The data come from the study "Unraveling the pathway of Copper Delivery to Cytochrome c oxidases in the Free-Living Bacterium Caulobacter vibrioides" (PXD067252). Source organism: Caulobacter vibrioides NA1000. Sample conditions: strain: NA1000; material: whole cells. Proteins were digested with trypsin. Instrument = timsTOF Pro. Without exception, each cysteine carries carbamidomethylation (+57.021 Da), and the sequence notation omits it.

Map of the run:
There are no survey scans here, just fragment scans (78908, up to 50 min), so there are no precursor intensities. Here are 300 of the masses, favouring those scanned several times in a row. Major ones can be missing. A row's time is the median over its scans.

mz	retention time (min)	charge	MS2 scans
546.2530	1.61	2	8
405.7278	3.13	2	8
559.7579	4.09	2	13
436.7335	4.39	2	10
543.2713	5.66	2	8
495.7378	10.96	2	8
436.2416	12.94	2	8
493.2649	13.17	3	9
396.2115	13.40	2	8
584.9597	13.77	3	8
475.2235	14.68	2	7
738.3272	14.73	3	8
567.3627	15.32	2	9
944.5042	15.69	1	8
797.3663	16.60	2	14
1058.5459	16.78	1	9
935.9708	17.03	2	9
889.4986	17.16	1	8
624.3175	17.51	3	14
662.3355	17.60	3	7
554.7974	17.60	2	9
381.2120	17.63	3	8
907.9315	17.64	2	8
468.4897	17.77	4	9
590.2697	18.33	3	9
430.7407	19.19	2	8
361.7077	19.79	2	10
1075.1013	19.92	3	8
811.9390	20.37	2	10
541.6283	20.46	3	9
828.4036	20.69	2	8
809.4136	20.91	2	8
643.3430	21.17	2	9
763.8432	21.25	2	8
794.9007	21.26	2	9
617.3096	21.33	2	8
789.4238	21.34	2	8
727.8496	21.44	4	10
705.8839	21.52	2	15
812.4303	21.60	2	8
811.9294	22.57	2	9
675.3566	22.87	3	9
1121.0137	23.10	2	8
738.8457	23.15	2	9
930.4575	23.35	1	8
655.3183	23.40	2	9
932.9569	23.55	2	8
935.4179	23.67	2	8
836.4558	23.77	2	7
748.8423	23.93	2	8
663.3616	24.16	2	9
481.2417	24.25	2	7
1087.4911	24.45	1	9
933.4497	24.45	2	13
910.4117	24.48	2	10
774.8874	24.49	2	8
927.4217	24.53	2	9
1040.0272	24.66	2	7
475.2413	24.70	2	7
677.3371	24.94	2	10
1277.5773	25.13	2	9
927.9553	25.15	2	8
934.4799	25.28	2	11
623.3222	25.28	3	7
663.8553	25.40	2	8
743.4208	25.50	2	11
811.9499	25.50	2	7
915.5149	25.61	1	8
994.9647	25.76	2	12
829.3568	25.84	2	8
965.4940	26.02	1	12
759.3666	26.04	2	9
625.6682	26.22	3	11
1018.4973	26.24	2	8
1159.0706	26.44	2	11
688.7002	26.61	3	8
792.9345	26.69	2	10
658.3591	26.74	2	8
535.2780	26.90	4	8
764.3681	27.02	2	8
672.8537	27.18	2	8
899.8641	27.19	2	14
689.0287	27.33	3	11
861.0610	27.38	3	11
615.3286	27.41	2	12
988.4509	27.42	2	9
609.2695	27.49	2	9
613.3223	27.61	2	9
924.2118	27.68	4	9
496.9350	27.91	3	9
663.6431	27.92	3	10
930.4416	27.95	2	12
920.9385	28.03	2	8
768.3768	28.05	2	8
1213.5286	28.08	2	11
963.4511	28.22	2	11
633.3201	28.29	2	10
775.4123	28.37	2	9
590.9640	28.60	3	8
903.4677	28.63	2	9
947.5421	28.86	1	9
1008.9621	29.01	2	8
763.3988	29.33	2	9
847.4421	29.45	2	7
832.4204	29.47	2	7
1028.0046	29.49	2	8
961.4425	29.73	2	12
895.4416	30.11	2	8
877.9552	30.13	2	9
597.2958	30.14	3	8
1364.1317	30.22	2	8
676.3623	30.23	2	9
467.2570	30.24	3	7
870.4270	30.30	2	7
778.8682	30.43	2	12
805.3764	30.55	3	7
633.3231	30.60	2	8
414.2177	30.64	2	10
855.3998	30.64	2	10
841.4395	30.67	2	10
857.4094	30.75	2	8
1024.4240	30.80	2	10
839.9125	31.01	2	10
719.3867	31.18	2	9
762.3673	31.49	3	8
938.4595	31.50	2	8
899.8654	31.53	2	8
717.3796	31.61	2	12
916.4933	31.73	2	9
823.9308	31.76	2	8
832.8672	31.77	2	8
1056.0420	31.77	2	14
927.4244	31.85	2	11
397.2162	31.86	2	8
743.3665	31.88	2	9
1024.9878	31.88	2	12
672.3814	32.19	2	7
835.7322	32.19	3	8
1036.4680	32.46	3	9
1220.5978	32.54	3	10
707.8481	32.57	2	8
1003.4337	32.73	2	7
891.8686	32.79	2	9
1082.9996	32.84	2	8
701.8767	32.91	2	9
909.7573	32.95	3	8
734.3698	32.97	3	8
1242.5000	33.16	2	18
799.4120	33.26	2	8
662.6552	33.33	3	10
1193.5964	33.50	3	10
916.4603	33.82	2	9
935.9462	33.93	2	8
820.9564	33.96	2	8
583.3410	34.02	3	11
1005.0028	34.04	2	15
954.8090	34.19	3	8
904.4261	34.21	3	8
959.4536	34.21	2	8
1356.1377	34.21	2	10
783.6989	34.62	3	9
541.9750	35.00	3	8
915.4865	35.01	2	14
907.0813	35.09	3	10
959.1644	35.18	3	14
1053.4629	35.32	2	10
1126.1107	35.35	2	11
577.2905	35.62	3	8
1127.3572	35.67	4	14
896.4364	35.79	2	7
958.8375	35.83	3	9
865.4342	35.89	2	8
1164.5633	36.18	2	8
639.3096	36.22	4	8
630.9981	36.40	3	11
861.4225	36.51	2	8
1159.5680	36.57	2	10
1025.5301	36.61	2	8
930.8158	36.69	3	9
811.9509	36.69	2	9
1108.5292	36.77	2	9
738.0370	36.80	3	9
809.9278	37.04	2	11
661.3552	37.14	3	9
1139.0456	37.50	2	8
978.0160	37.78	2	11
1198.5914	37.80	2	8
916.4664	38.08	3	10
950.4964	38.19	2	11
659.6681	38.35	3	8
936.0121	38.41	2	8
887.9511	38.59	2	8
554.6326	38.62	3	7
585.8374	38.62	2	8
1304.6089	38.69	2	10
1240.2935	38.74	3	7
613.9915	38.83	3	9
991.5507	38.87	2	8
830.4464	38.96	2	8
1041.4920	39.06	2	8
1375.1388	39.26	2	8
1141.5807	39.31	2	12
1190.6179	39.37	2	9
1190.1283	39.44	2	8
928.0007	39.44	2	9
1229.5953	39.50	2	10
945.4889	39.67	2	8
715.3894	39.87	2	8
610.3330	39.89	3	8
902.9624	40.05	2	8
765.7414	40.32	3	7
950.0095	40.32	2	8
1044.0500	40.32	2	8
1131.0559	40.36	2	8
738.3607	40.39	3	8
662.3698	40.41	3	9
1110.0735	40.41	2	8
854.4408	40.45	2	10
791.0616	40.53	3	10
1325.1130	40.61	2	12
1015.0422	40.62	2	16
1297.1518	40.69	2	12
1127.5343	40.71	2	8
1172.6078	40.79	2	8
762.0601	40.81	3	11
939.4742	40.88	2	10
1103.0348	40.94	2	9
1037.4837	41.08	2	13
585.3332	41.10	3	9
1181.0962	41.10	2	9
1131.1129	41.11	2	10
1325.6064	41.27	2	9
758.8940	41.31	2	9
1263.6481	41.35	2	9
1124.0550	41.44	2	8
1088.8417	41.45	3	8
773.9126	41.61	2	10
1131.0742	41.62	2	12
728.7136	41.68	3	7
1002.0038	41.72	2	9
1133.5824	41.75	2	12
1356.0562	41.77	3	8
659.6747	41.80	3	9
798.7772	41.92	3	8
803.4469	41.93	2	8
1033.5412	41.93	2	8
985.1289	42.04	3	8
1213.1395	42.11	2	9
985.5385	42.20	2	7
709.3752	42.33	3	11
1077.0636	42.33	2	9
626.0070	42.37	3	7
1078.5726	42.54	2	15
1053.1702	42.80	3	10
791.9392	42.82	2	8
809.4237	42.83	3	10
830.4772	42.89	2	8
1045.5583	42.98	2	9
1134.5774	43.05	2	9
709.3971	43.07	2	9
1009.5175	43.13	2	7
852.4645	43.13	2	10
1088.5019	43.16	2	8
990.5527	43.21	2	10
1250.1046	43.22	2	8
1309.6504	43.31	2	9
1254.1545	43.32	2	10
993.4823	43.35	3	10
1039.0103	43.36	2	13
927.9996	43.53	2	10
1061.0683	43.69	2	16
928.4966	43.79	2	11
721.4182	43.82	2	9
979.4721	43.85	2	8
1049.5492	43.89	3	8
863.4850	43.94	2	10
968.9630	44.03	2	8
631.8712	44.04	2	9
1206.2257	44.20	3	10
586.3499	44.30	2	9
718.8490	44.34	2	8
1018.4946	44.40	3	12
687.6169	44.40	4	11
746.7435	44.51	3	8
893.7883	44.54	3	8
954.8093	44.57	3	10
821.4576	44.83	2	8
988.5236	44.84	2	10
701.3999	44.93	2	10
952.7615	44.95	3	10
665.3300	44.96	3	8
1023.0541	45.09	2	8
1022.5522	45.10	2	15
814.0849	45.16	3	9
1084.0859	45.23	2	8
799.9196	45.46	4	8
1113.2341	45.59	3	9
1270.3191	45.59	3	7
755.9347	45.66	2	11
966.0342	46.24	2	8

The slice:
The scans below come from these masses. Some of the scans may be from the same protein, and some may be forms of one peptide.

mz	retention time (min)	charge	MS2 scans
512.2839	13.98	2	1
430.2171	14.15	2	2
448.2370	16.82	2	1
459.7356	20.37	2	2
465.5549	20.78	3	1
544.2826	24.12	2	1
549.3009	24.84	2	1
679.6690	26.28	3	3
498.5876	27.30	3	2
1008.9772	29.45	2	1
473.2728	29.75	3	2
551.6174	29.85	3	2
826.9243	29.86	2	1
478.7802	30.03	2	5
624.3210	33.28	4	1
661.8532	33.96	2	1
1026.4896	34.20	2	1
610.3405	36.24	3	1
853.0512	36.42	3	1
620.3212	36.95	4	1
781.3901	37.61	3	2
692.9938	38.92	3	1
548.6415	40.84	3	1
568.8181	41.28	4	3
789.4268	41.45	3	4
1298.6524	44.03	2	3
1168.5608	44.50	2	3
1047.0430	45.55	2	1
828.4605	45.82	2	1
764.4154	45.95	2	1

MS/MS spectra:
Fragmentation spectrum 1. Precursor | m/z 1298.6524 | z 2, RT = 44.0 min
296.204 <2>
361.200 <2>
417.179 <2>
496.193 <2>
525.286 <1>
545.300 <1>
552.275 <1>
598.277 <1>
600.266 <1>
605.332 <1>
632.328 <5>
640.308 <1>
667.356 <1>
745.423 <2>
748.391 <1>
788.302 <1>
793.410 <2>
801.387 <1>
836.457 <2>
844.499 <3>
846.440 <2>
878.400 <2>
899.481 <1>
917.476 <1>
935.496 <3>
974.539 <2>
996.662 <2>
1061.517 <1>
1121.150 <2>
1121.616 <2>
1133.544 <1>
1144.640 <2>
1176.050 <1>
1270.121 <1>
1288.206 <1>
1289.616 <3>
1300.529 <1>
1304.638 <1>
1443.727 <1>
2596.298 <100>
Peak labels: 545.300 y4, 632.328 y5 +S, 745.423 y6 +L, 844.499 y7 +V, 793.410 b7, 935.496 b9 +AA, 1443.727 y13-NH3, 1133.544 y22-NH3(2+), 846.440 b8-H2O, 917.476 b9-H2O, 1061.517 b11-H2O, 2596.298 precursor
Hits:
- LTVSTYQAASGGGMEGIEVLSEQLR [strong]
Source protein: Aspartate-semialdehyde dehydrogenase (asd, A0A0H3CDS9)

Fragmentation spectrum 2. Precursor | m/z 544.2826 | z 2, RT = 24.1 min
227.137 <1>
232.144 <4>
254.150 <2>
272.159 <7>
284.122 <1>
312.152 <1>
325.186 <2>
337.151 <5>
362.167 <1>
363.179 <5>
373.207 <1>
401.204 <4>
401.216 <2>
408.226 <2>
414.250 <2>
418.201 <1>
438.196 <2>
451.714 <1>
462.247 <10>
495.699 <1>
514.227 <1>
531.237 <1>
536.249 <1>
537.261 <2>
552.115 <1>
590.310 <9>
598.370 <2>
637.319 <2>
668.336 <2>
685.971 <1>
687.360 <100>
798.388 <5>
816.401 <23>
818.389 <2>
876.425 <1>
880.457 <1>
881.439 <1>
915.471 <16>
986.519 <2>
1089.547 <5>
Peak labels: none
Hits: none found

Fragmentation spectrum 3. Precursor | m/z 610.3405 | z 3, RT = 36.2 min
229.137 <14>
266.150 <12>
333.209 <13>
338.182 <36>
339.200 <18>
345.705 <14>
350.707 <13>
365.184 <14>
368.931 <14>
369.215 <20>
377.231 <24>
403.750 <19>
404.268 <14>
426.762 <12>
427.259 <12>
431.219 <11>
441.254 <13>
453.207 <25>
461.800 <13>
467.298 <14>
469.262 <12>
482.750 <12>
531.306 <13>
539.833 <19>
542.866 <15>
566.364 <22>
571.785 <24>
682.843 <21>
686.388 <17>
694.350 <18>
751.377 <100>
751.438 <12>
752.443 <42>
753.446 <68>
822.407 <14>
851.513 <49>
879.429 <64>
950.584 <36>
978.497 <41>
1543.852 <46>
Peak labels: 338.182 y2 +YR, 453.207 y3 +D, 694.350 y5 +QL, 751.377 y6 +G, 879.429 y7 +Q, 978.497 y8 +V, 1543.852 y13, 752.443 b6, 851.513 b7 +V, 950.584 b8 +V, 531.306 b9-NH3(2+), 339.200 internal PQL, 467.298 internal KPQL
Hits:
- WVKPQLVVQGQLDYR [very strong]
Source protein: Acylamino-acid-releasing enzyme (CCNA_02065, A0A0H3C9P9)

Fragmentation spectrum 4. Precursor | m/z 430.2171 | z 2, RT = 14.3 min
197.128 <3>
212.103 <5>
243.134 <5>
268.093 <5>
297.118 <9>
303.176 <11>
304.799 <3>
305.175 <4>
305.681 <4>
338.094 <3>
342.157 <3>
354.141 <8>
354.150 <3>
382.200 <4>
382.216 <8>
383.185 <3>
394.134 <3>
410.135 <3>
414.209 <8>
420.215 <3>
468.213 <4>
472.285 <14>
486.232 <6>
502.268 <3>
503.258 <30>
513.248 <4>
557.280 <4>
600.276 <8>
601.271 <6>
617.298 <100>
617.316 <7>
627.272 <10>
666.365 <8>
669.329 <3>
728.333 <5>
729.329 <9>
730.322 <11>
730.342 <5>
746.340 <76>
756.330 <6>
Peak labels: 303.176 y3 +GAR, 617.298 y6 +ADQ, 746.340 y7 +E, 243.134 b2 +IE, 414.209 y4-NH3, 600.276 y6-NH3, 728.333 y7-H2O, 729.329 y7-NH3
Hits:
- IEADQGAR [strong]
Source protein: Complement C3 (C3, Q2UVX4, Bos taurus), a common contaminant

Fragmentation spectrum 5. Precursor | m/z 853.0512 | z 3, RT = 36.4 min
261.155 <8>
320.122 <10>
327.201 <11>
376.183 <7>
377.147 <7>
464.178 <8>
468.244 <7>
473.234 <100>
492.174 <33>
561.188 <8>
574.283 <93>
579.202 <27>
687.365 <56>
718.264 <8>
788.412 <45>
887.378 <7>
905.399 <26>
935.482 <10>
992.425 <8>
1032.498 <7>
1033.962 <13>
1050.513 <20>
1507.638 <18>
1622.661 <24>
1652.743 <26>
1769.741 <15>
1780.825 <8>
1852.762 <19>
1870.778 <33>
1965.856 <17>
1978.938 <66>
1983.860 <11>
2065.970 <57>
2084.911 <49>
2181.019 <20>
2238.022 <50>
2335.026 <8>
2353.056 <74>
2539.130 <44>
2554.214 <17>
Peak labels: 261.155 y2 +NK, 376.183 y3 +D, 473.234 y4 +P, 574.283 y5 +T, 687.365 y6 +I, 788.412 y7 +T, 935.482 y8 +F, 468.244 y8(2+), 1050.513 y9 +D, 1652.743 y15, 1780.825 y16 +K, 1978.938 y18 +PT, 2065.970 y19 +S, 2181.019 y20 +D, 2238.022 y21 +G, 2353.056 y22 +D, 320.122 b3 +GFD, 377.147 b4 +G, 492.174 b5 +D, 579.202 b6 +S, 905.399 b9 +PTK, 1507.638 b15, 1622.661 b16 +D, 1769.741 b17 +F, 1870.778 b18 +T, 1983.860 b19 +I, 992.425 b19(2+), 2084.911 b20 +T, 1032.498 y9-H2O, 2335.026 y22-H2O, 561.188 b6-H2O, 887.378 b9-H2O, 1852.762 b18-H2O, 1965.856 b19-H2O, 1033.962 b20-H2O(2+), 464.178 a5, 327.201 internal PTK
Hits:
- GFDGDSPTKPFGGDEDFTITPDNK [very strong]
Source protein: Acylamino-acid-releasing enzyme (CCNA_02065, A0A0H3C9P9)

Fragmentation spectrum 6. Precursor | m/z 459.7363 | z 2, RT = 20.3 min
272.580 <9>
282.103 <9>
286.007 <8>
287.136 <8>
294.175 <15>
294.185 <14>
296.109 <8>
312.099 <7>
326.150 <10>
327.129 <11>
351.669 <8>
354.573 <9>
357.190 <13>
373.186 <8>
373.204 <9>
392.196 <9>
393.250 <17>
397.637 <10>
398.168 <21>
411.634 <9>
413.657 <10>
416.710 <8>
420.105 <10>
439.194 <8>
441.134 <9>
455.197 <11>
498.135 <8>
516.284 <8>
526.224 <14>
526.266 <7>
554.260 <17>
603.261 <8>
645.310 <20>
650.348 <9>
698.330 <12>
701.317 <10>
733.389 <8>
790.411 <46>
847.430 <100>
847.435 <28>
Peak labels: 294.185 y2 +FK, 393.250 y3 +V, 650.348 y5 +EQ, 733.389 y6 +T(-h2o), 790.411 y7 +G, 847.430 y8 +G, 398.168 b5, 526.224 b6 +Q, 327.129 internal GGT(-h2o)E
Hits:
- AGGT(-h2o)EQVFK [moderate]
- AGGTE(-h2o)QVFK [very weak]
Source protein: Acylamino-acid-releasing enzyme (CCNA_02065, A0A0H3C9P9)

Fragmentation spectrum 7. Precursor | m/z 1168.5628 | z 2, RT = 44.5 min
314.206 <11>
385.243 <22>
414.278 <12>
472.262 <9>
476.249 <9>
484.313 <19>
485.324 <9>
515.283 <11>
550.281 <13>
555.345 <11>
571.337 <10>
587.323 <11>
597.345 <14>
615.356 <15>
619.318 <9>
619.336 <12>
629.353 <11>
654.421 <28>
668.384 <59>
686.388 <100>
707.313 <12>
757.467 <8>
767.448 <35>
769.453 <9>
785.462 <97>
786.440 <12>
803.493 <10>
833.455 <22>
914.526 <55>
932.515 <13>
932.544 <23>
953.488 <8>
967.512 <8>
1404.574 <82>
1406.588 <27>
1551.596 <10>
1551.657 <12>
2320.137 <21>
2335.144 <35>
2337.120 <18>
Peak labels: 476.249 y4, 707.313 y6 +AC, 1404.574 y12, 1551.657 y13 +F, 314.206 b3 +TIV, 484.313 b5 +VA, 615.356 b6 +M, 686.388 b7 +A, 785.462 b8 +V, 932.515 b9 +F, 597.345 b6-H2O, 668.384 b7-H2O, 767.448 b8-H2O, 914.526 b9-H2O, 757.467 a8
Hits:
- TIVVAMAVFPDCPDLACTEAR [strong]
Source protein: Acylamino-acid-releasing enzyme (CCNA_02065, A0A0H3C9P9)

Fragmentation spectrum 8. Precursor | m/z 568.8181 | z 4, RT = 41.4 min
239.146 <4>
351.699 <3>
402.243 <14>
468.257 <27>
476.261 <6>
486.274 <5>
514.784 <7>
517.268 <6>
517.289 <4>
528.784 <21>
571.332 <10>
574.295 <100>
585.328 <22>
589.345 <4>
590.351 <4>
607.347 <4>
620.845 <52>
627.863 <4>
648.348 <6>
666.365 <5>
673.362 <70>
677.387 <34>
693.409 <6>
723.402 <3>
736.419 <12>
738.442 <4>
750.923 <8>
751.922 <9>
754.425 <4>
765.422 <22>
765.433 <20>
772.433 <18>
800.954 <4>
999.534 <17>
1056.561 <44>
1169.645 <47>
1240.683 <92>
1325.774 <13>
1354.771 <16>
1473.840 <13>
Peak labels: 402.243 y3 +NLR, 517.268 y4 +D, 574.295 y5 +G, 673.362 y6 +V, 772.433 y7 +V, 754.425 y14(2+), 468.257 b4, 666.365 b6 +PT, 765.422 b7 +V, 999.534 b9 +PH, 1056.561 b10 +G, 528.784 b10(2+), 1169.645 b11 +L, 585.328 b11(2+), 1240.683 b12 +A, 620.845 b12(2+), 677.387 b13(2+) +L, 750.923 b14(2+) +F, 648.348 b6-H2O, 476.261 internal PHGLA, 589.345 internal PHGLAL
Hits:
- VRPDPTVPHGLALFVVGDNLR [very strong]
Source protein: Aspartate-semialdehyde dehydrogenase (asd, A0A0H3CDS9)

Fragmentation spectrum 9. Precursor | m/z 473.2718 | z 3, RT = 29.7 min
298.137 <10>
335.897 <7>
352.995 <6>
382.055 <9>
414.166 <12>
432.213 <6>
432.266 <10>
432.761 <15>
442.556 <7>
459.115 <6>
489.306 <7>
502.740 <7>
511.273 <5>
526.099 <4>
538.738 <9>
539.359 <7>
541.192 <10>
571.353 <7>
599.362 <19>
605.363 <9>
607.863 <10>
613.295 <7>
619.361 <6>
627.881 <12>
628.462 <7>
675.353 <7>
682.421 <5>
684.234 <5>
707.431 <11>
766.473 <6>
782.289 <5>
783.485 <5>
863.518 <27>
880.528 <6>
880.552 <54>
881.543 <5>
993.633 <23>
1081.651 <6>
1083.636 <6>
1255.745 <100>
Peak labels: 783.485 y7, 880.552 y8 +P, 993.633 y9 +L, 599.362 y11(2+) +GF, 627.881 y12(2+) +G, 766.473 y7-NH3, 863.518 y8-NH3, 432.266 y8-NH3(2+), 619.361 y12-NH3(2+)
Hits:
- YGGFLPGIRPGKR [strong]
Source protein: Protein translocase subunit SecY (secY, A0A0H3C710)

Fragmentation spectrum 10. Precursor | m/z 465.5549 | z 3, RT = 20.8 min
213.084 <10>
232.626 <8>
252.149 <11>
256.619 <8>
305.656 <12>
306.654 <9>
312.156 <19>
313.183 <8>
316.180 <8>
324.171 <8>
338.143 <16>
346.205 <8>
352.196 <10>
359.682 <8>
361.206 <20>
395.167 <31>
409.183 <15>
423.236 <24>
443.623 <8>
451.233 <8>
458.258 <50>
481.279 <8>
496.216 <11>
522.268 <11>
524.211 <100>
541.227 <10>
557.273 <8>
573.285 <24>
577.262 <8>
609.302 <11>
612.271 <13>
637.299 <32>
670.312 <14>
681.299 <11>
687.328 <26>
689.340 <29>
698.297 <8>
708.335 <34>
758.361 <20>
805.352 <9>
Peak labels: 361.206 y3 +DVK, 458.258 y4 +P, 573.285 y5 +D, 687.328 y6 +N, 758.361 y7 +A, 395.167 b4, 524.211 b5 +E, 637.299 b6 +I, 708.335 b7 +A, 670.312 y6-NH3, 805.352 b8-NH3, 496.216 a5, 213.084 internal DP, 312.156 internal PDV, 338.143 internal AHE, 409.183 internal AAHE
Hits:
- DAAHEIANDPDVK [very strong]
Source protein: Conserved cell surface protein (CCNA_00282, A0A0H3C471)

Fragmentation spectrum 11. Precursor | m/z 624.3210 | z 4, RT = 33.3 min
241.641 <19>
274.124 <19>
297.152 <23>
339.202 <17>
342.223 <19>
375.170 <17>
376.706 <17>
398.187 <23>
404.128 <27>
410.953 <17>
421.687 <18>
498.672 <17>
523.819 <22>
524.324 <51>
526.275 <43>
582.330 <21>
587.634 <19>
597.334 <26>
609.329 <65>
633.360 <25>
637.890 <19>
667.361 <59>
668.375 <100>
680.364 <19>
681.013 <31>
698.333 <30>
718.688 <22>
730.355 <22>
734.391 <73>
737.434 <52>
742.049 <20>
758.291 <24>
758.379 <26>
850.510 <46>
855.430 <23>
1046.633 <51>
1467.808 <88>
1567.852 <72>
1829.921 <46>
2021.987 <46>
Peak labels: 609.329 y5, 737.434 y6 +K, 850.510 y7 +L, 1046.633 y9 +PV, 523.819 y9(2+), 597.334 y10(2+) +M(ox), 668.375 y12(2+) +AA, 1567.852 y14 +TM, 718.688 y19(3+), 2021.987 y18-H2O, 274.124 internal MAA, 375.170 internal TMAA
Hits:
- GIVANPNCTTMAAM(ox)PVLKPLHDK [strong]
Source protein: Aspartate-semialdehyde dehydrogenase (asd, A0A0H3CDS9)

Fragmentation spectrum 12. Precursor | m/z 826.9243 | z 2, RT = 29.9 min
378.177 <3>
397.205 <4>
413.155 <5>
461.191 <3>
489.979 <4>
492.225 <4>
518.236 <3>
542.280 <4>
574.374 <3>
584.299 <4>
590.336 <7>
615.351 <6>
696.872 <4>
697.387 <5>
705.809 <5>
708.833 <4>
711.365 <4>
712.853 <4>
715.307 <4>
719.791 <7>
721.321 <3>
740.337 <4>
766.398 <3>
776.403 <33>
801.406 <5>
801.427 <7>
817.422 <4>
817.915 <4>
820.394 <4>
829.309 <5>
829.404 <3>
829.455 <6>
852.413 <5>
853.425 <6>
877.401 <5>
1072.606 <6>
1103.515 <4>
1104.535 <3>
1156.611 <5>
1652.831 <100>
Peak labels: 801.427 y9, 852.413 b9, 721.321 b8-H2O, 817.915 precursor-H2O(2+), 1652.831 precursor
Hits:
- HGSADLSAIPGVASGGTR [weak]
Source protein: Capsular polysaccharide biosynthesis protein (CCNA_01924, A0A0H3C935), if the peptide is right

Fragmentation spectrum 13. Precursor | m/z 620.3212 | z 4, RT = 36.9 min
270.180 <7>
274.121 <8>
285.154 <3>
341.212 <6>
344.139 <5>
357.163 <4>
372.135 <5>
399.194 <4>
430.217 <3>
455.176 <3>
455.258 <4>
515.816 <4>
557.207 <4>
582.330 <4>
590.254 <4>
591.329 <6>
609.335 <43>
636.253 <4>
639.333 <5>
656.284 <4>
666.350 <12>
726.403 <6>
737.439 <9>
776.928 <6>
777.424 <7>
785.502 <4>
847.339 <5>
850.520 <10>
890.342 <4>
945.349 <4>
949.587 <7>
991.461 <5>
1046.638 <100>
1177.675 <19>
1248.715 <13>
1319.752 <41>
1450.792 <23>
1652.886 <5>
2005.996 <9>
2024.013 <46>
Compared with scan 11, the neutral mass is about 16.00 Da lighter. Recurring here: scan 11's y5, y6, y7 and y9.
Peak labels: 399.194 y3 +HDK, 609.335 y5 +PL, 737.439 y6 +K, 850.520 y7 +L, 949.587 y8 +V, 1046.638 y9 +P, 1177.675 y10 +M, 1248.715 y11 +A, 1319.752 y12 +A, 1450.792 y13 +M, 1652.886 y15 +TT, 2024.013 y18 +PNC, 270.180 b3 +GIV, 341.212 b4 +A, 455.258 b5 +N, 666.350 b7 +PN, 591.329 y5-H2O, 2005.996 y18-H2O, 274.121 internal MAA, 285.154 internal VAN, 372.135 internal PNC
Hits:
- GIVANPNCTTMAAMPVLKPLHDK [very strong]
Source protein: Aspartate-semialdehyde dehydrogenase (asd, A0A0H3CDS9)

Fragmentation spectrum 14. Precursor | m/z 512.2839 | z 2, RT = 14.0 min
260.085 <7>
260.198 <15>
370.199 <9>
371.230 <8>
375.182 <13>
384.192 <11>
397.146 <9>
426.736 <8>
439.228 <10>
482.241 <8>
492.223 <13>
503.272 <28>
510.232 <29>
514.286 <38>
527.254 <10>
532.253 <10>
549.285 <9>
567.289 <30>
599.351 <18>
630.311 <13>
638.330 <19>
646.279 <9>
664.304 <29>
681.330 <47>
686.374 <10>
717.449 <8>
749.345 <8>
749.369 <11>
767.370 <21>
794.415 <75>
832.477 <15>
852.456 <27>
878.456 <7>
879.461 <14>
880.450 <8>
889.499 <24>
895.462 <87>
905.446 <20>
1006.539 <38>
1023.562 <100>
Peak labels: 439.228 y3 +YTR, 567.289 y4 +Q, 681.330 y5 +N, 794.415 y6 +L, 895.462 y7 +T, 664.304 y5-NH3, 503.272 precursor-H2O(2+), 1023.562 precursor
Hits:
- KTLNQYTR [very strong]
Source protein: Protein translocase subunit SecY (secY, A0A0H3C710)

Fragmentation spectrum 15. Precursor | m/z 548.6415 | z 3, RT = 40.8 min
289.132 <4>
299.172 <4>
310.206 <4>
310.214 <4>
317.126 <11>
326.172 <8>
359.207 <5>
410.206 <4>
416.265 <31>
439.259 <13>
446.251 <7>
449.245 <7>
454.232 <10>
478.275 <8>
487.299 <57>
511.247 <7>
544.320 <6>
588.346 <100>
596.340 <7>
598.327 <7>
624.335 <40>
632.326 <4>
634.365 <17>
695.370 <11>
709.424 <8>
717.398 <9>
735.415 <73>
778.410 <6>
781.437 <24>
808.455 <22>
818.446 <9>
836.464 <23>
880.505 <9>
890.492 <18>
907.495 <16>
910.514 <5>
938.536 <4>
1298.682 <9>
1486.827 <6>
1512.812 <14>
Peak labels: 416.265 y3 +LQR, 487.299 y4 +A, 588.346 y5 +T, 735.415 y6 +F, 836.464 y7 +T, 907.495 y8 +A, 717.398 y13(2+), 310.214 b3 +IPV, 439.259 b4 +E, 624.335 b6 +QG, 808.455 b8 +LA, 359.207 y6-H2O(2+), 818.446 y7-H2O, 1512.812 y14-H2O, 596.340 a6, 299.172 internal QGL, 326.172 internal PVE, 454.232 internal PVEQ
Hits:
- IPVEQGLATFTALQR [very strong]
Source protein: Acylamino-acid-releasing enzyme (CCNA_02065, A0A0H3C9P9)

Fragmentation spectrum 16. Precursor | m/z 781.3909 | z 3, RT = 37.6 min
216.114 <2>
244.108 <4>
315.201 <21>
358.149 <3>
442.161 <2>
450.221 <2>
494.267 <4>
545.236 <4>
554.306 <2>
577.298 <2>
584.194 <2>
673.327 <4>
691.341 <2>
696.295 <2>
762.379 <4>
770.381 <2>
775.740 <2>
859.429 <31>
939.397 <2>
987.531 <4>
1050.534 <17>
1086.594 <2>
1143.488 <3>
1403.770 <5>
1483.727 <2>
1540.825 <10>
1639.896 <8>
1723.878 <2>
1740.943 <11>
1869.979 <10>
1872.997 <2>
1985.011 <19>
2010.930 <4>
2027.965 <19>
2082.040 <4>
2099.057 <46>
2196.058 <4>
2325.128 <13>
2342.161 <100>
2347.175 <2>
Peak labels: 315.201 y3 +PAK, 577.298 y5 +FD, 691.341 y6 +N, 762.379 y7 +A, 859.429 y8 +P, 987.531 y9 +K, 494.267 y9(2+), 1086.594 y10 +V, 1403.770 y13 +GFL, 1540.825 y14 +H, 1639.896 y15 +V, 1740.943 y16 +T, 1869.979 y17 +E, 1985.011 y18 +D, 2099.057 y19 +N, 244.108 b2 +GW, 358.149 b3 +N, 939.397 b8, 1143.488 b10 +GF, 1483.727 b13 +LVK, 2027.965 b18, 2196.058 b20 +PA, 673.327 y6-H2O, 2082.040 y19-NH3, 2010.930 b18-NH3, 216.114 a2, 2342.161 precursor, 545.236 internal PANFD
Hits:
- GWNDETVHGFLVKPANFDPAK [very strong]
Source protein: Acylamino-acid-releasing enzyme (CCNA_02065, A0A0H3C9P9)

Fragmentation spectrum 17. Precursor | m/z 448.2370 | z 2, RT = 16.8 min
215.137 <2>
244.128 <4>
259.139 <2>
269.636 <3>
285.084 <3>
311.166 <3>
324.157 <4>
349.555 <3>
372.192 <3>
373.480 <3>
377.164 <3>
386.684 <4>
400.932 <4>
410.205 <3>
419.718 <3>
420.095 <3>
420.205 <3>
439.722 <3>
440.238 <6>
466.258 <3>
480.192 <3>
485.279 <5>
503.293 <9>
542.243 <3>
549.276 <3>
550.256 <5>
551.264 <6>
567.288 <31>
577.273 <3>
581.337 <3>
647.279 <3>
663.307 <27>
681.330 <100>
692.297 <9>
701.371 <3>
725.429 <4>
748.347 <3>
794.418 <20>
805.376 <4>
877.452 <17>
Compared with scan 14, the neutral mass is about 128.09 Da lighter. Recurring here: that scan's y4, y5 and y6.
Peak labels: 567.288 y4, 681.330 y5 +N, 794.418 y6 +L, 215.137 b2 +TL, 259.139 y2-NH3, 549.276 y4-H2O, 550.256 y4-NH3, 311.166 b3-H2O, 439.722 precursor-NH3(2+)
Hits:
- TLNQYTR [very strong]
Source protein: Protein translocase subunit SecY (secY, A0A0H3C710)

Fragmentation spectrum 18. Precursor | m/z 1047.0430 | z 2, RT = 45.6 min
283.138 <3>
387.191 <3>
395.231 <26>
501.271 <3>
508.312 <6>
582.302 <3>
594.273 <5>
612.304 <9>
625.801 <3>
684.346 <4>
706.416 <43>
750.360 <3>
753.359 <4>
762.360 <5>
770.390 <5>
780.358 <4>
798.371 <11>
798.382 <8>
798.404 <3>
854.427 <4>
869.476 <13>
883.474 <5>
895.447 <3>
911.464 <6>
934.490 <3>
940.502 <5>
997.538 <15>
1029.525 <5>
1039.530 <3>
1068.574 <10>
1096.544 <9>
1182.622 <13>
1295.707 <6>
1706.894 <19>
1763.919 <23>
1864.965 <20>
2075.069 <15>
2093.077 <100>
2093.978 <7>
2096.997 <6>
Peak labels: 395.231 y3 +TFK, 508.312 y4 +I, 706.416 y6 +PT, 869.476 y7 +Y, 997.538 y9 +GA, 1068.574 y10 +A, 1182.622 y11 +N, 1295.707 y12 +L, 1706.894 y15 +PQW, 1763.919 y16 +G, 1864.965 y17 +T, 387.191 b4, 612.304 b6 +PQ, 798.382 b7 +W, 911.464 b8 +L, 1096.544 b10 +NA, 770.390 a7, 883.474 a8, 2093.077 precursor
Hits:
- DLTGPQWLNAGAYPTITFK [very strong]
Source protein: YceI-like domain protein (CCNA_02692, A0A0H3CB88)

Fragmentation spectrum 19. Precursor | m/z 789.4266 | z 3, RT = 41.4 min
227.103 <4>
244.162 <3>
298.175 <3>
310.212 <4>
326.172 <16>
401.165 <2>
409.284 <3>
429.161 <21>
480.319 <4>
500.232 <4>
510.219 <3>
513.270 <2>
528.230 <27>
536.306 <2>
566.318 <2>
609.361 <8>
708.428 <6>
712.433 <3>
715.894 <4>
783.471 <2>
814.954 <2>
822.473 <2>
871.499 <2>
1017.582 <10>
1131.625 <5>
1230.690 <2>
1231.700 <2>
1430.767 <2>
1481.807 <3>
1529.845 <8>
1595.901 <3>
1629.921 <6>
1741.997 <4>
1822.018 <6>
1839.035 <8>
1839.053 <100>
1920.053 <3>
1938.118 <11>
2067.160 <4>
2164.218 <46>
Peak labels: 244.162 y2 +PK, 712.433 y6, 783.471 y7 +A, 1017.582 y9 +PH, 1131.625 y10 +N, 566.318 y10(2+), 1230.690 y11 +V, 1430.767 y13 +AE, 715.894 y13(2+), 1529.845 y14 +V, 814.954 y15(2+) +V, 1741.997 y16 +L, 871.499 y16(2+), 1839.053 y17 +P, 1938.118 y18 +V, 2067.160 y19 +E, 2164.218 y20 +P, 429.161 b4, 528.230 b5 +V, 1822.018 y17-NH3, 510.219 b5-H2O, 401.165 a4, 500.232 a5, 227.103 internal PE, 310.212 internal VPL, 326.172 internal PEV, 480.319 internal PLVVA, 536.306 internal PEVPL, 609.361 internal PLVVAE, 1231.700 y11 isotope
Hits:
- SDPEVPLVVAEVNPHALQNIPK [very strong]
Source protein: Aspartate-semialdehyde dehydrogenase (asd, A0A0H3CDS9)

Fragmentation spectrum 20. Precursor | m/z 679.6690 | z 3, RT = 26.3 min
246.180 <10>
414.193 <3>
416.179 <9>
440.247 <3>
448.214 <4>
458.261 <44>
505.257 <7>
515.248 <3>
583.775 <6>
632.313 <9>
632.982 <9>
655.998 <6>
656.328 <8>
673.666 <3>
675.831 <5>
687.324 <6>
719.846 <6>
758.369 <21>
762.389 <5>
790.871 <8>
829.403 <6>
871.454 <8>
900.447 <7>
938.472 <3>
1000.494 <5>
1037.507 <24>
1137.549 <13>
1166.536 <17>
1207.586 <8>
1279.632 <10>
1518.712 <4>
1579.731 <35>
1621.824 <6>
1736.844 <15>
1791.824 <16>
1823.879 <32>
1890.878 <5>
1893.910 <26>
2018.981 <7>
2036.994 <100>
Relative to scan 10, this peptide measures about 642.34 Da heavier. The peaks in common include that scan's y4 and y6. Shifted by that mass: that scan's b4 to 1037.507 (b11 here), b5 to 1166.536 (b12 here), b6 to 1279.632 (b13 here).
Peak labels: 246.180 y2 +VK, 458.261 y4 +PD, 687.324 y6 +ND, 871.454 y8 +IA, 1000.494 y9 +E, 1137.549 y10 +H, 1621.824 y15, 1736.844 y16 +D, 1823.879 y17 +S, 632.313 y18(3+) +A, 416.179 b5, 515.248 b6 +V, 758.369 b8 +KD, 829.403 b9 +A, 900.447 b10 +A, 1037.507 b11 +H, 1166.536 b12 +E, 583.775 b12(2+), 1279.632 b13 +I, 675.831 b14(2+) +A, 1579.731 b16 +ND, 1791.824 b18 +PD, 1890.878 b19 +V, 440.247 y4-H2O, 673.666 precursor-H2O(3+), 2036.994 precursor
Hits:
- AAASDVKDAAHEIANDPDVK [very strong]
Source protein: Conserved cell surface protein (CCNA_00282, A0A0H3C471)

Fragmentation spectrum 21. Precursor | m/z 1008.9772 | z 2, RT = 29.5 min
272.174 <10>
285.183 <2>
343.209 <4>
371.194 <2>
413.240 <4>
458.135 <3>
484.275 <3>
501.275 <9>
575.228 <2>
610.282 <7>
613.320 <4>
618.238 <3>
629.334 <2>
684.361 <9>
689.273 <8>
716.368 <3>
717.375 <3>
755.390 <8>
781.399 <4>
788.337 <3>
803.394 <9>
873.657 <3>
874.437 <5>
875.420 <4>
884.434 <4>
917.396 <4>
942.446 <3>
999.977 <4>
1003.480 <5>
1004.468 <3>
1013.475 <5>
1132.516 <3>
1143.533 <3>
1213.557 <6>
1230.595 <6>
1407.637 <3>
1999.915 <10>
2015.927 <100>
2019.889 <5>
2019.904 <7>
Peak labels: none
Hits: no confident match
Seems to contain ions of: VLAEAEAAEEEASSQSAAPR (2+), giving 272.174 y2, 343.209 y3, 413.240 b4, 484.275 b5, 501.275 y5, 613.320 b6, 629.334 y6, 684.361 b7, 716.368 y7, 755.390 b8, 874.437 y9, 884.434 b9, 1003.480 y10, 1013.475 b10, 1132.516 y11, 1213.557 b12

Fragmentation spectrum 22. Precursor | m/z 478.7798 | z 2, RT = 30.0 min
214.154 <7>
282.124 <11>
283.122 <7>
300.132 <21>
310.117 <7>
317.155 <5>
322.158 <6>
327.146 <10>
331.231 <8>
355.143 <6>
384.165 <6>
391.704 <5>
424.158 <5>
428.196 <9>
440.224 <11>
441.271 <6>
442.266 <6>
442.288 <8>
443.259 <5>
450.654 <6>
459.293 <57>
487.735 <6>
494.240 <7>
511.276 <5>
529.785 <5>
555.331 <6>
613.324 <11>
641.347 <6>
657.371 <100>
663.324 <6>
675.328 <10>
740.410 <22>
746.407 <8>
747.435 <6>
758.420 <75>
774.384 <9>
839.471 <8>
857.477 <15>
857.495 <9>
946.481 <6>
Peak labels: none
Hits: unassigned

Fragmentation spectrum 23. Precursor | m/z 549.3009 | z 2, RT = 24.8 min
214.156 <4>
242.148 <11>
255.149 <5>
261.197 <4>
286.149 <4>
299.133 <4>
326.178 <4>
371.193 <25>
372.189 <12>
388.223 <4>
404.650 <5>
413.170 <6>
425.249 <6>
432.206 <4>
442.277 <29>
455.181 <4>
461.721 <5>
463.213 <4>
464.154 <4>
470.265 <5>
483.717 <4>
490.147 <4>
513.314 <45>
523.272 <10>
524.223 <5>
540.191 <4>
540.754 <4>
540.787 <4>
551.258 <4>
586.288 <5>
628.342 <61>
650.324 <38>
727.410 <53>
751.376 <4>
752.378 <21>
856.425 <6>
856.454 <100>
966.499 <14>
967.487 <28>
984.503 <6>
Peak labels: 442.277 y4, 513.314 y5 +A, 628.342 y6 +D, 727.410 y7 +V, 856.454 y8 +E, 984.503 y9 +Q, 242.148 b2 +LQ, 371.193 b3 +E, 470.265 b4 +V, 425.249 y4-NH3, 966.499 y9-H2O, 967.487 y9-NH3, 214.156 a2, 540.787 precursor-NH3(2+)
Hits:
- LQEVDAPAVR [very strong]
Source protein: Capsular polysaccharide biosynthesis protein (CCNA_01924, A0A0H3C935)

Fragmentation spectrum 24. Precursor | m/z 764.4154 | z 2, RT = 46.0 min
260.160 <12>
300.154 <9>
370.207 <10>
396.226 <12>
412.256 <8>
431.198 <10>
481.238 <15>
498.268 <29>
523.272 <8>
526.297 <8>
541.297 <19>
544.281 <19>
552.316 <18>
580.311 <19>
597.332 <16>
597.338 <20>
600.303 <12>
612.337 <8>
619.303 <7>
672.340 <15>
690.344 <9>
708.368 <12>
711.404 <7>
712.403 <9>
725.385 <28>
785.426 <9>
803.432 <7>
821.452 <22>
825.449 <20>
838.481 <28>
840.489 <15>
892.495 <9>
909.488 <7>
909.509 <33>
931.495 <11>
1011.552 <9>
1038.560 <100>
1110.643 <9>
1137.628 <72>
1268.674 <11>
Peak labels: 260.160 y3 +LGA, 619.303 y6 +EVM, 690.344 y7 +A, 803.432 y8 +I, 931.495 y9 +Q, 498.268 b6, 597.338 b7 +V, 725.385 b8 +Q, 838.481 b9 +I, 909.509 b10 +A, 1038.560 b11 +E, 1137.628 b12 +V, 1268.674 b13 +M, 672.340 y7-H2O, 785.426 y8-H2O, 481.238 b6-NH3, 580.311 b7-NH3, 708.368 b8-NH3, 821.452 b9-NH3, 892.495 b10-NH3, 300.154 internal AEV, 370.207 internal AALN, 412.256 internal AVQI, 431.198 internal AEVM
Hits:
- GAALNAVQIAEVMLGA [very strong]
Source protein: Aspartate-semialdehyde dehydrogenase (asd, A0A0H3CDS9)

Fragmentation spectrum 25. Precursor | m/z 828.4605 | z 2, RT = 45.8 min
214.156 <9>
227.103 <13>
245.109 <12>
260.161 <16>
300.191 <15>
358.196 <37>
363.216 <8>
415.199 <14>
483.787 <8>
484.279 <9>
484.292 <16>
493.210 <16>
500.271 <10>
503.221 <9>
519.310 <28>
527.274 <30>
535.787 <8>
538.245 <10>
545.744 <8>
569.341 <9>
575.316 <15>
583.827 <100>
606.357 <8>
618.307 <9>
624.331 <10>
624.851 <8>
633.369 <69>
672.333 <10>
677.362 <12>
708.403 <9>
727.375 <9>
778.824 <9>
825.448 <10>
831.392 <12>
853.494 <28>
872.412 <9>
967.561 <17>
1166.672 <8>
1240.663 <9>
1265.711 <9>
Compared with scan 24, this peptide measures about 128.09 Da heavier. Recurring here: that scan's y3. Moved by the same mass: that scan's b8 to 853.494 (b9 here), b11 to 1166.672 (b12 here), b12 to 1265.711 (b13 here).
Peak labels: 260.161 y3 +LGA, 363.216 b8(2+), 853.494 b9 +Q, 483.787 b10(2+) +I, 519.310 b11(2+) +A, 1166.672 b12 +E, 583.827 b12(2+), 1265.711 b13 +V, 633.369 b13(2+), 672.333 y7-H2O, 708.403 b8-NH3, 575.316 b12-NH3(2+), 624.851 b13-NH3(2+)
Hits:
- KGAALNAVQIAEVMLGA [strong]
Source protein: Aspartate-semialdehyde dehydrogenase (asd, A0A0H3CDS9)

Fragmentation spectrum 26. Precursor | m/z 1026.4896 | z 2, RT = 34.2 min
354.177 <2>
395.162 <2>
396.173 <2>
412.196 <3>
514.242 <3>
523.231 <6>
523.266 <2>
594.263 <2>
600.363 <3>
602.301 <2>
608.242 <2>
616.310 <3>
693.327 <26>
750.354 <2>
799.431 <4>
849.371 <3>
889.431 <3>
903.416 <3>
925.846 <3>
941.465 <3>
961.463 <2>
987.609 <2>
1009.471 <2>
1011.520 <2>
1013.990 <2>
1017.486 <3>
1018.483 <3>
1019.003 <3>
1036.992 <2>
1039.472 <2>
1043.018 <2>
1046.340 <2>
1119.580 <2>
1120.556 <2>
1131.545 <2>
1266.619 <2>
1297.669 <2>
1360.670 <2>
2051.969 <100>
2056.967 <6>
Peak labels: 799.431 y6, 941.465 y17(2+), 395.162 b4, 523.231 b5 +Q, 594.263 b6 +A, 693.327 b7 +V, 1017.486 precursor-H2O(2+), 2051.969 precursor
Hits:
- (ac)-GAHSQAVSAADTDQFYLTK [strong]
Source protein: Cytochrome bo(3) ubiquinol oxidase subunit 3 (qoxC, A0A0H3C8B9)

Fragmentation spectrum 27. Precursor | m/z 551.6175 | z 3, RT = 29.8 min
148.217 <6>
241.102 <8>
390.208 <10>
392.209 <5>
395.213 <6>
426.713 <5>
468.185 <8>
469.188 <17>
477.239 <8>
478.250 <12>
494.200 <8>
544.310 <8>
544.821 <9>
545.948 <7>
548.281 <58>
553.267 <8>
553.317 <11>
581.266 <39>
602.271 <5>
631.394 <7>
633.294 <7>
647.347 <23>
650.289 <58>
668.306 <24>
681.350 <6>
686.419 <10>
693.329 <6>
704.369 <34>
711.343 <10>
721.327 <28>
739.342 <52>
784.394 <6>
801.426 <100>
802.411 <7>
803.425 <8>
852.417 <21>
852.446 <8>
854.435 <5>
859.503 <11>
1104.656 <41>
Peak labels: 390.208 y4, 477.239 y5 +S, 548.281 y6 +A, 647.347 y7 +V, 704.369 y8 +G, 801.426 y9 +P, 468.185 b5, 581.266 b6 +L, 668.306 b7 +S, 739.342 b8 +A, 852.417 b9 +I, 426.713 b9(2+), 784.394 y9-NH3, 392.209 y9-H2O(2+), 650.289 b7-H2O, 721.327 b8-H2O, 711.343 a8, 545.948 precursor-NH3(3+)
Hits:
- HGSADLSAIPGVASGGTR [very strong]
Source protein: Capsular polysaccharide biosynthesis protein (CCNA_01924, A0A0H3C935)

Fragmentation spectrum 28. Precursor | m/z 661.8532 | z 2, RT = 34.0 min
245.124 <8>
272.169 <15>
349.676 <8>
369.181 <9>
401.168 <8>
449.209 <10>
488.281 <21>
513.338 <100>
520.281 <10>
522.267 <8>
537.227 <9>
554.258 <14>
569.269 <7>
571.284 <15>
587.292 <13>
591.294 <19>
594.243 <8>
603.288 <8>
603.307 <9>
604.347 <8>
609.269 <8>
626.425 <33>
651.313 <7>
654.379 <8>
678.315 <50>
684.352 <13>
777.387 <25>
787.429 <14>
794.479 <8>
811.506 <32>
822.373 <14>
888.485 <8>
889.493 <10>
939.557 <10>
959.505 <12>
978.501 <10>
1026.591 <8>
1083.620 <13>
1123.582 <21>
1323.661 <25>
Peak labels: 488.281 y5, 603.307 y6 +D, 787.429 y8 +AL, 888.485 y9 +T, 959.505 y10 +A
Hits:
- SIYATALDVGQGK [strong]
Source protein: Acylamino-acid-releasing enzyme (CCNA_02065, A0A0H3C9P9)

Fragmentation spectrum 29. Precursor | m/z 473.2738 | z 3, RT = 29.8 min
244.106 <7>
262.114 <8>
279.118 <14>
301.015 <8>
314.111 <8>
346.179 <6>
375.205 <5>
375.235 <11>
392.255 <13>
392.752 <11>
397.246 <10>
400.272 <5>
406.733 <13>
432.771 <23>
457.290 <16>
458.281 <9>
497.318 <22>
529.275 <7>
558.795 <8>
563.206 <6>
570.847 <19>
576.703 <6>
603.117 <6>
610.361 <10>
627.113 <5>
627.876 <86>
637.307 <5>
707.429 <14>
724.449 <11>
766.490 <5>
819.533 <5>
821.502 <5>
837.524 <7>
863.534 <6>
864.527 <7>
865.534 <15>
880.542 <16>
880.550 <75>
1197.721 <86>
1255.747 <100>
Peak labels: 457.290 y4, 392.255 y7(2+) +GIR, 880.550 y8 +P, 497.318 y9(2+) +L, 570.847 y10(2+) +F, 1197.721 y11 +G, 627.876 y12(2+) +G, 863.534 y8-NH3, 375.205 internal GGFL
Hits:
- YGGFLPGIRPGKR [very strong]
Source protein: Protein translocase subunit SecY (secY, A0A0H3C710)

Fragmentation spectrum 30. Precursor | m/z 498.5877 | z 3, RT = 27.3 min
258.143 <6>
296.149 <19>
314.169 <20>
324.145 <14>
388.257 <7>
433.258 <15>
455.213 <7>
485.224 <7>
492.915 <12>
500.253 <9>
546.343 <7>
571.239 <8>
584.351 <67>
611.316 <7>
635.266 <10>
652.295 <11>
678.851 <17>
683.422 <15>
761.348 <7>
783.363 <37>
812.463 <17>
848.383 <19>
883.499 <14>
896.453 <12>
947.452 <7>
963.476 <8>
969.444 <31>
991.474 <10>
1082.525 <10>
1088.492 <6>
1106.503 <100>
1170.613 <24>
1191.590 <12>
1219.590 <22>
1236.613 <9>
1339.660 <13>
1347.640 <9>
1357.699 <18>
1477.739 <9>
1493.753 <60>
Peak labels: 388.257 y3 +LQK, 1170.613 y10, 678.851 y11(2+) +W, 324.145 b2 +HW, 652.295 b5 +GDR, 991.474 b8 +PLE, 1106.503 b9 +D, 1219.590 b10 +L, 1347.640 b11 +Q, 258.143 y2-NH3, 1339.660 y11-NH3, 635.266 b5-NH3, 1088.492 b9-H2O, 296.149 a2, 963.476 a8, 1191.590 a10, 492.915 precursor-NH3(3+), 1493.753 precursor, 455.213 internal PLED
Hits:
- HWGDRPLEDLQK [very strong]
Source protein: Acylamino-acid-releasing enzyme (CCNA_02065, A0A0H3C9P9)
Further peaks fit a co-eluting peptide: IAEVPQAIR (2+), giving 314.169 b3, 584.351 y5, 683.422 y6, 812.463 y7, 883.499 y8

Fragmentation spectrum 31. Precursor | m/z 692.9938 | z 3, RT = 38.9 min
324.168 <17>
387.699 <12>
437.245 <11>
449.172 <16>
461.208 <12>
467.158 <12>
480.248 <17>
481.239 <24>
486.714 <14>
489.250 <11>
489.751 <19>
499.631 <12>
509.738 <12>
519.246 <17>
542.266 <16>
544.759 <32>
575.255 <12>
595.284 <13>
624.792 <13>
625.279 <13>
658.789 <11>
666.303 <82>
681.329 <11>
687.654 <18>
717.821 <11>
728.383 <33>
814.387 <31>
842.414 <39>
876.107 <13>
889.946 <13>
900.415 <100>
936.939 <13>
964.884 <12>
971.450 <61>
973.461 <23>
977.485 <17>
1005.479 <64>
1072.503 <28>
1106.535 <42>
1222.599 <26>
Peak labels: 480.248 y4, 666.303 y6 +AD, 900.415 y8 +SF, 971.450 y9 +A, 1072.503 y10 +T, 324.168 b3 +VSH, 437.245 b4 +L, 728.383 b7 +GFS, 842.414 b8 +N, 1005.479 b9 +Y, 1106.535 b10 +T, 936.939 y17-H2O(2+), 544.759 b10-H2O(2+), 977.485 a9, 449.172 internal ADFD
Hits:
- VSHLGFSNYTASFADFDAK [very strong]
Source protein: YceI-like domain protein (CCNA_02692, A0A0H3CB88)

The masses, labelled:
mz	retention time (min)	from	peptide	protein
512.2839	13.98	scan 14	KTLNQYTR	secY
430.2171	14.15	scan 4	IEADQGAR	C3 of Bos taurus, a contaminant
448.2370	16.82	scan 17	TLNQYTR	secY
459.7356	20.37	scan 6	AGGT(-h2o)EQVFK (site uncertain)	Acylamino-acid-releasing enzyme (A0A0H3C9P9)
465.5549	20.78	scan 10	DAAHEIANDPDVK	Conserved cell surface protein (A0A0H3C471)
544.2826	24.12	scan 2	unknown	-
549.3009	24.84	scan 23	LQEVDAPAVR	Capsular polysaccharide biosynthesis protein (A0A0H3C935)
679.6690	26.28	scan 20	AAASDVKDAAHEIANDPDVK	Conserved cell surface protein (A0A0H3C471)
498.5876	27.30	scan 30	HWGDRPLEDLQK	Acylamino-acid-releasing enzyme (A0A0H3C9P9)
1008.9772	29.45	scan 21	unknown	-
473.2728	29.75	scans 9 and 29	YGGFLPGIRPGKR	secY
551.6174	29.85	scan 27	HGSADLSAIPGVASGGTR	Capsular polysaccharide biosynthesis protein (A0A0H3C935)
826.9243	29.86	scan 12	HGSADLSAIPGVASGGTR (uncertain)	Capsular polysaccharide biosynthesis protein (A0A0H3C935), if the peptide is right
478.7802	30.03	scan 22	unknown	-
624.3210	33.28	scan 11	GIVANPNCTTMAAM(ox)PVLKPLHDK	asd
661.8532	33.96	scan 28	SIYATALDVGQGK	Acylamino-acid-releasing enzyme (A0A0H3C9P9)
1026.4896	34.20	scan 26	(ac)-GAHSQAVSAADTDQFYLTK	qoxC
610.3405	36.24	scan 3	WVKPQLVVQGQLDYR	Acylamino-acid-releasing enzyme (A0A0H3C9P9)
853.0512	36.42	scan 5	GFDGDSPTKPFGGDEDFTITPDNK	Acylamino-acid-releasing enzyme (A0A0H3C9P9)
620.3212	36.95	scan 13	GIVANPNCTTMAAMPVLKPLHDK	asd
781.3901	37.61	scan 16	GWNDETVHGFLVKPANFDPAK	Acylamino-acid-releasing enzyme (A0A0H3C9P9)
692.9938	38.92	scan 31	VSHLGFSNYTASFADFDAK	YceI-like domain protein (A0A0H3CB88)
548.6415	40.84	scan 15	IPVEQGLATFTALQR	Acylamino-acid-releasing enzyme (A0A0H3C9P9)
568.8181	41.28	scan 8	VRPDPTVPHGLALFVVGDNLR	asd
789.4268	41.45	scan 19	SDPEVPLVVAEVNPHALQNIPK	asd
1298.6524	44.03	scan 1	LTVSTYQAASGGGMEGIEVLSEQLR	asd
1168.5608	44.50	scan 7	TIVVAMAVFPDCPDLACTEAR	Acylamino-acid-releasing enzyme (A0A0H3C9P9)
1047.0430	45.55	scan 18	DLTGPQWLNAGAYPTITFK	YceI-like domain protein (A0A0H3CB88)
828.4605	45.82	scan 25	KGAALNAVQIAEVMLGA	asd
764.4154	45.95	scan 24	GAALNAVQIAEVMLGA	asd

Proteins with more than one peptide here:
- Scans 1, 8, 11, 13, 19, 24 and 25: 6 peptides of Aspartate-semialdehyde dehydrogenase (asd, A0A0H3CDS9). These scans cover residues 108-152, 158-182 and 311-348 of its 348 residues.
- Scans 3, 5, 6, 7, 15, 16, 28 and 30: 8 peptides of Acylamino-acid-releasing enzyme (CCNA_02065, A0A0H3C9P9). These scans cover residues 118-126, 155-175, 229-252, 355-367, 445-465, 523-534 and 626-655 of its 700 residues.
- Scans 9, 14, 17 and 29: 3 peptides of Protein translocase subunit SecY (secY, A0A0H3C710). These scans cover residues 119-126 and 355-367 of its 451 residues.
- Scans 10 and 20: 2 peptides of Conserved cell surface protein (CCNA_00282, A0A0H3C471). These scans cover residues 36-55 of its 110 residues.
- Scans 18 and 31: 2 peptides of YceI-like domain protein (CCNA_02692, A0A0H3CB88). These scans cover residues 61-79 and 113-131 of its 230 residues.
- Scans 23 and 27: 2 peptides of Capsular polysaccharide biosynthesis protein (CCNA_01924, A0A0H3C935). These scans cover residues 107-124 and 196-205 of its 383 residues. Scan 12 may belong here too.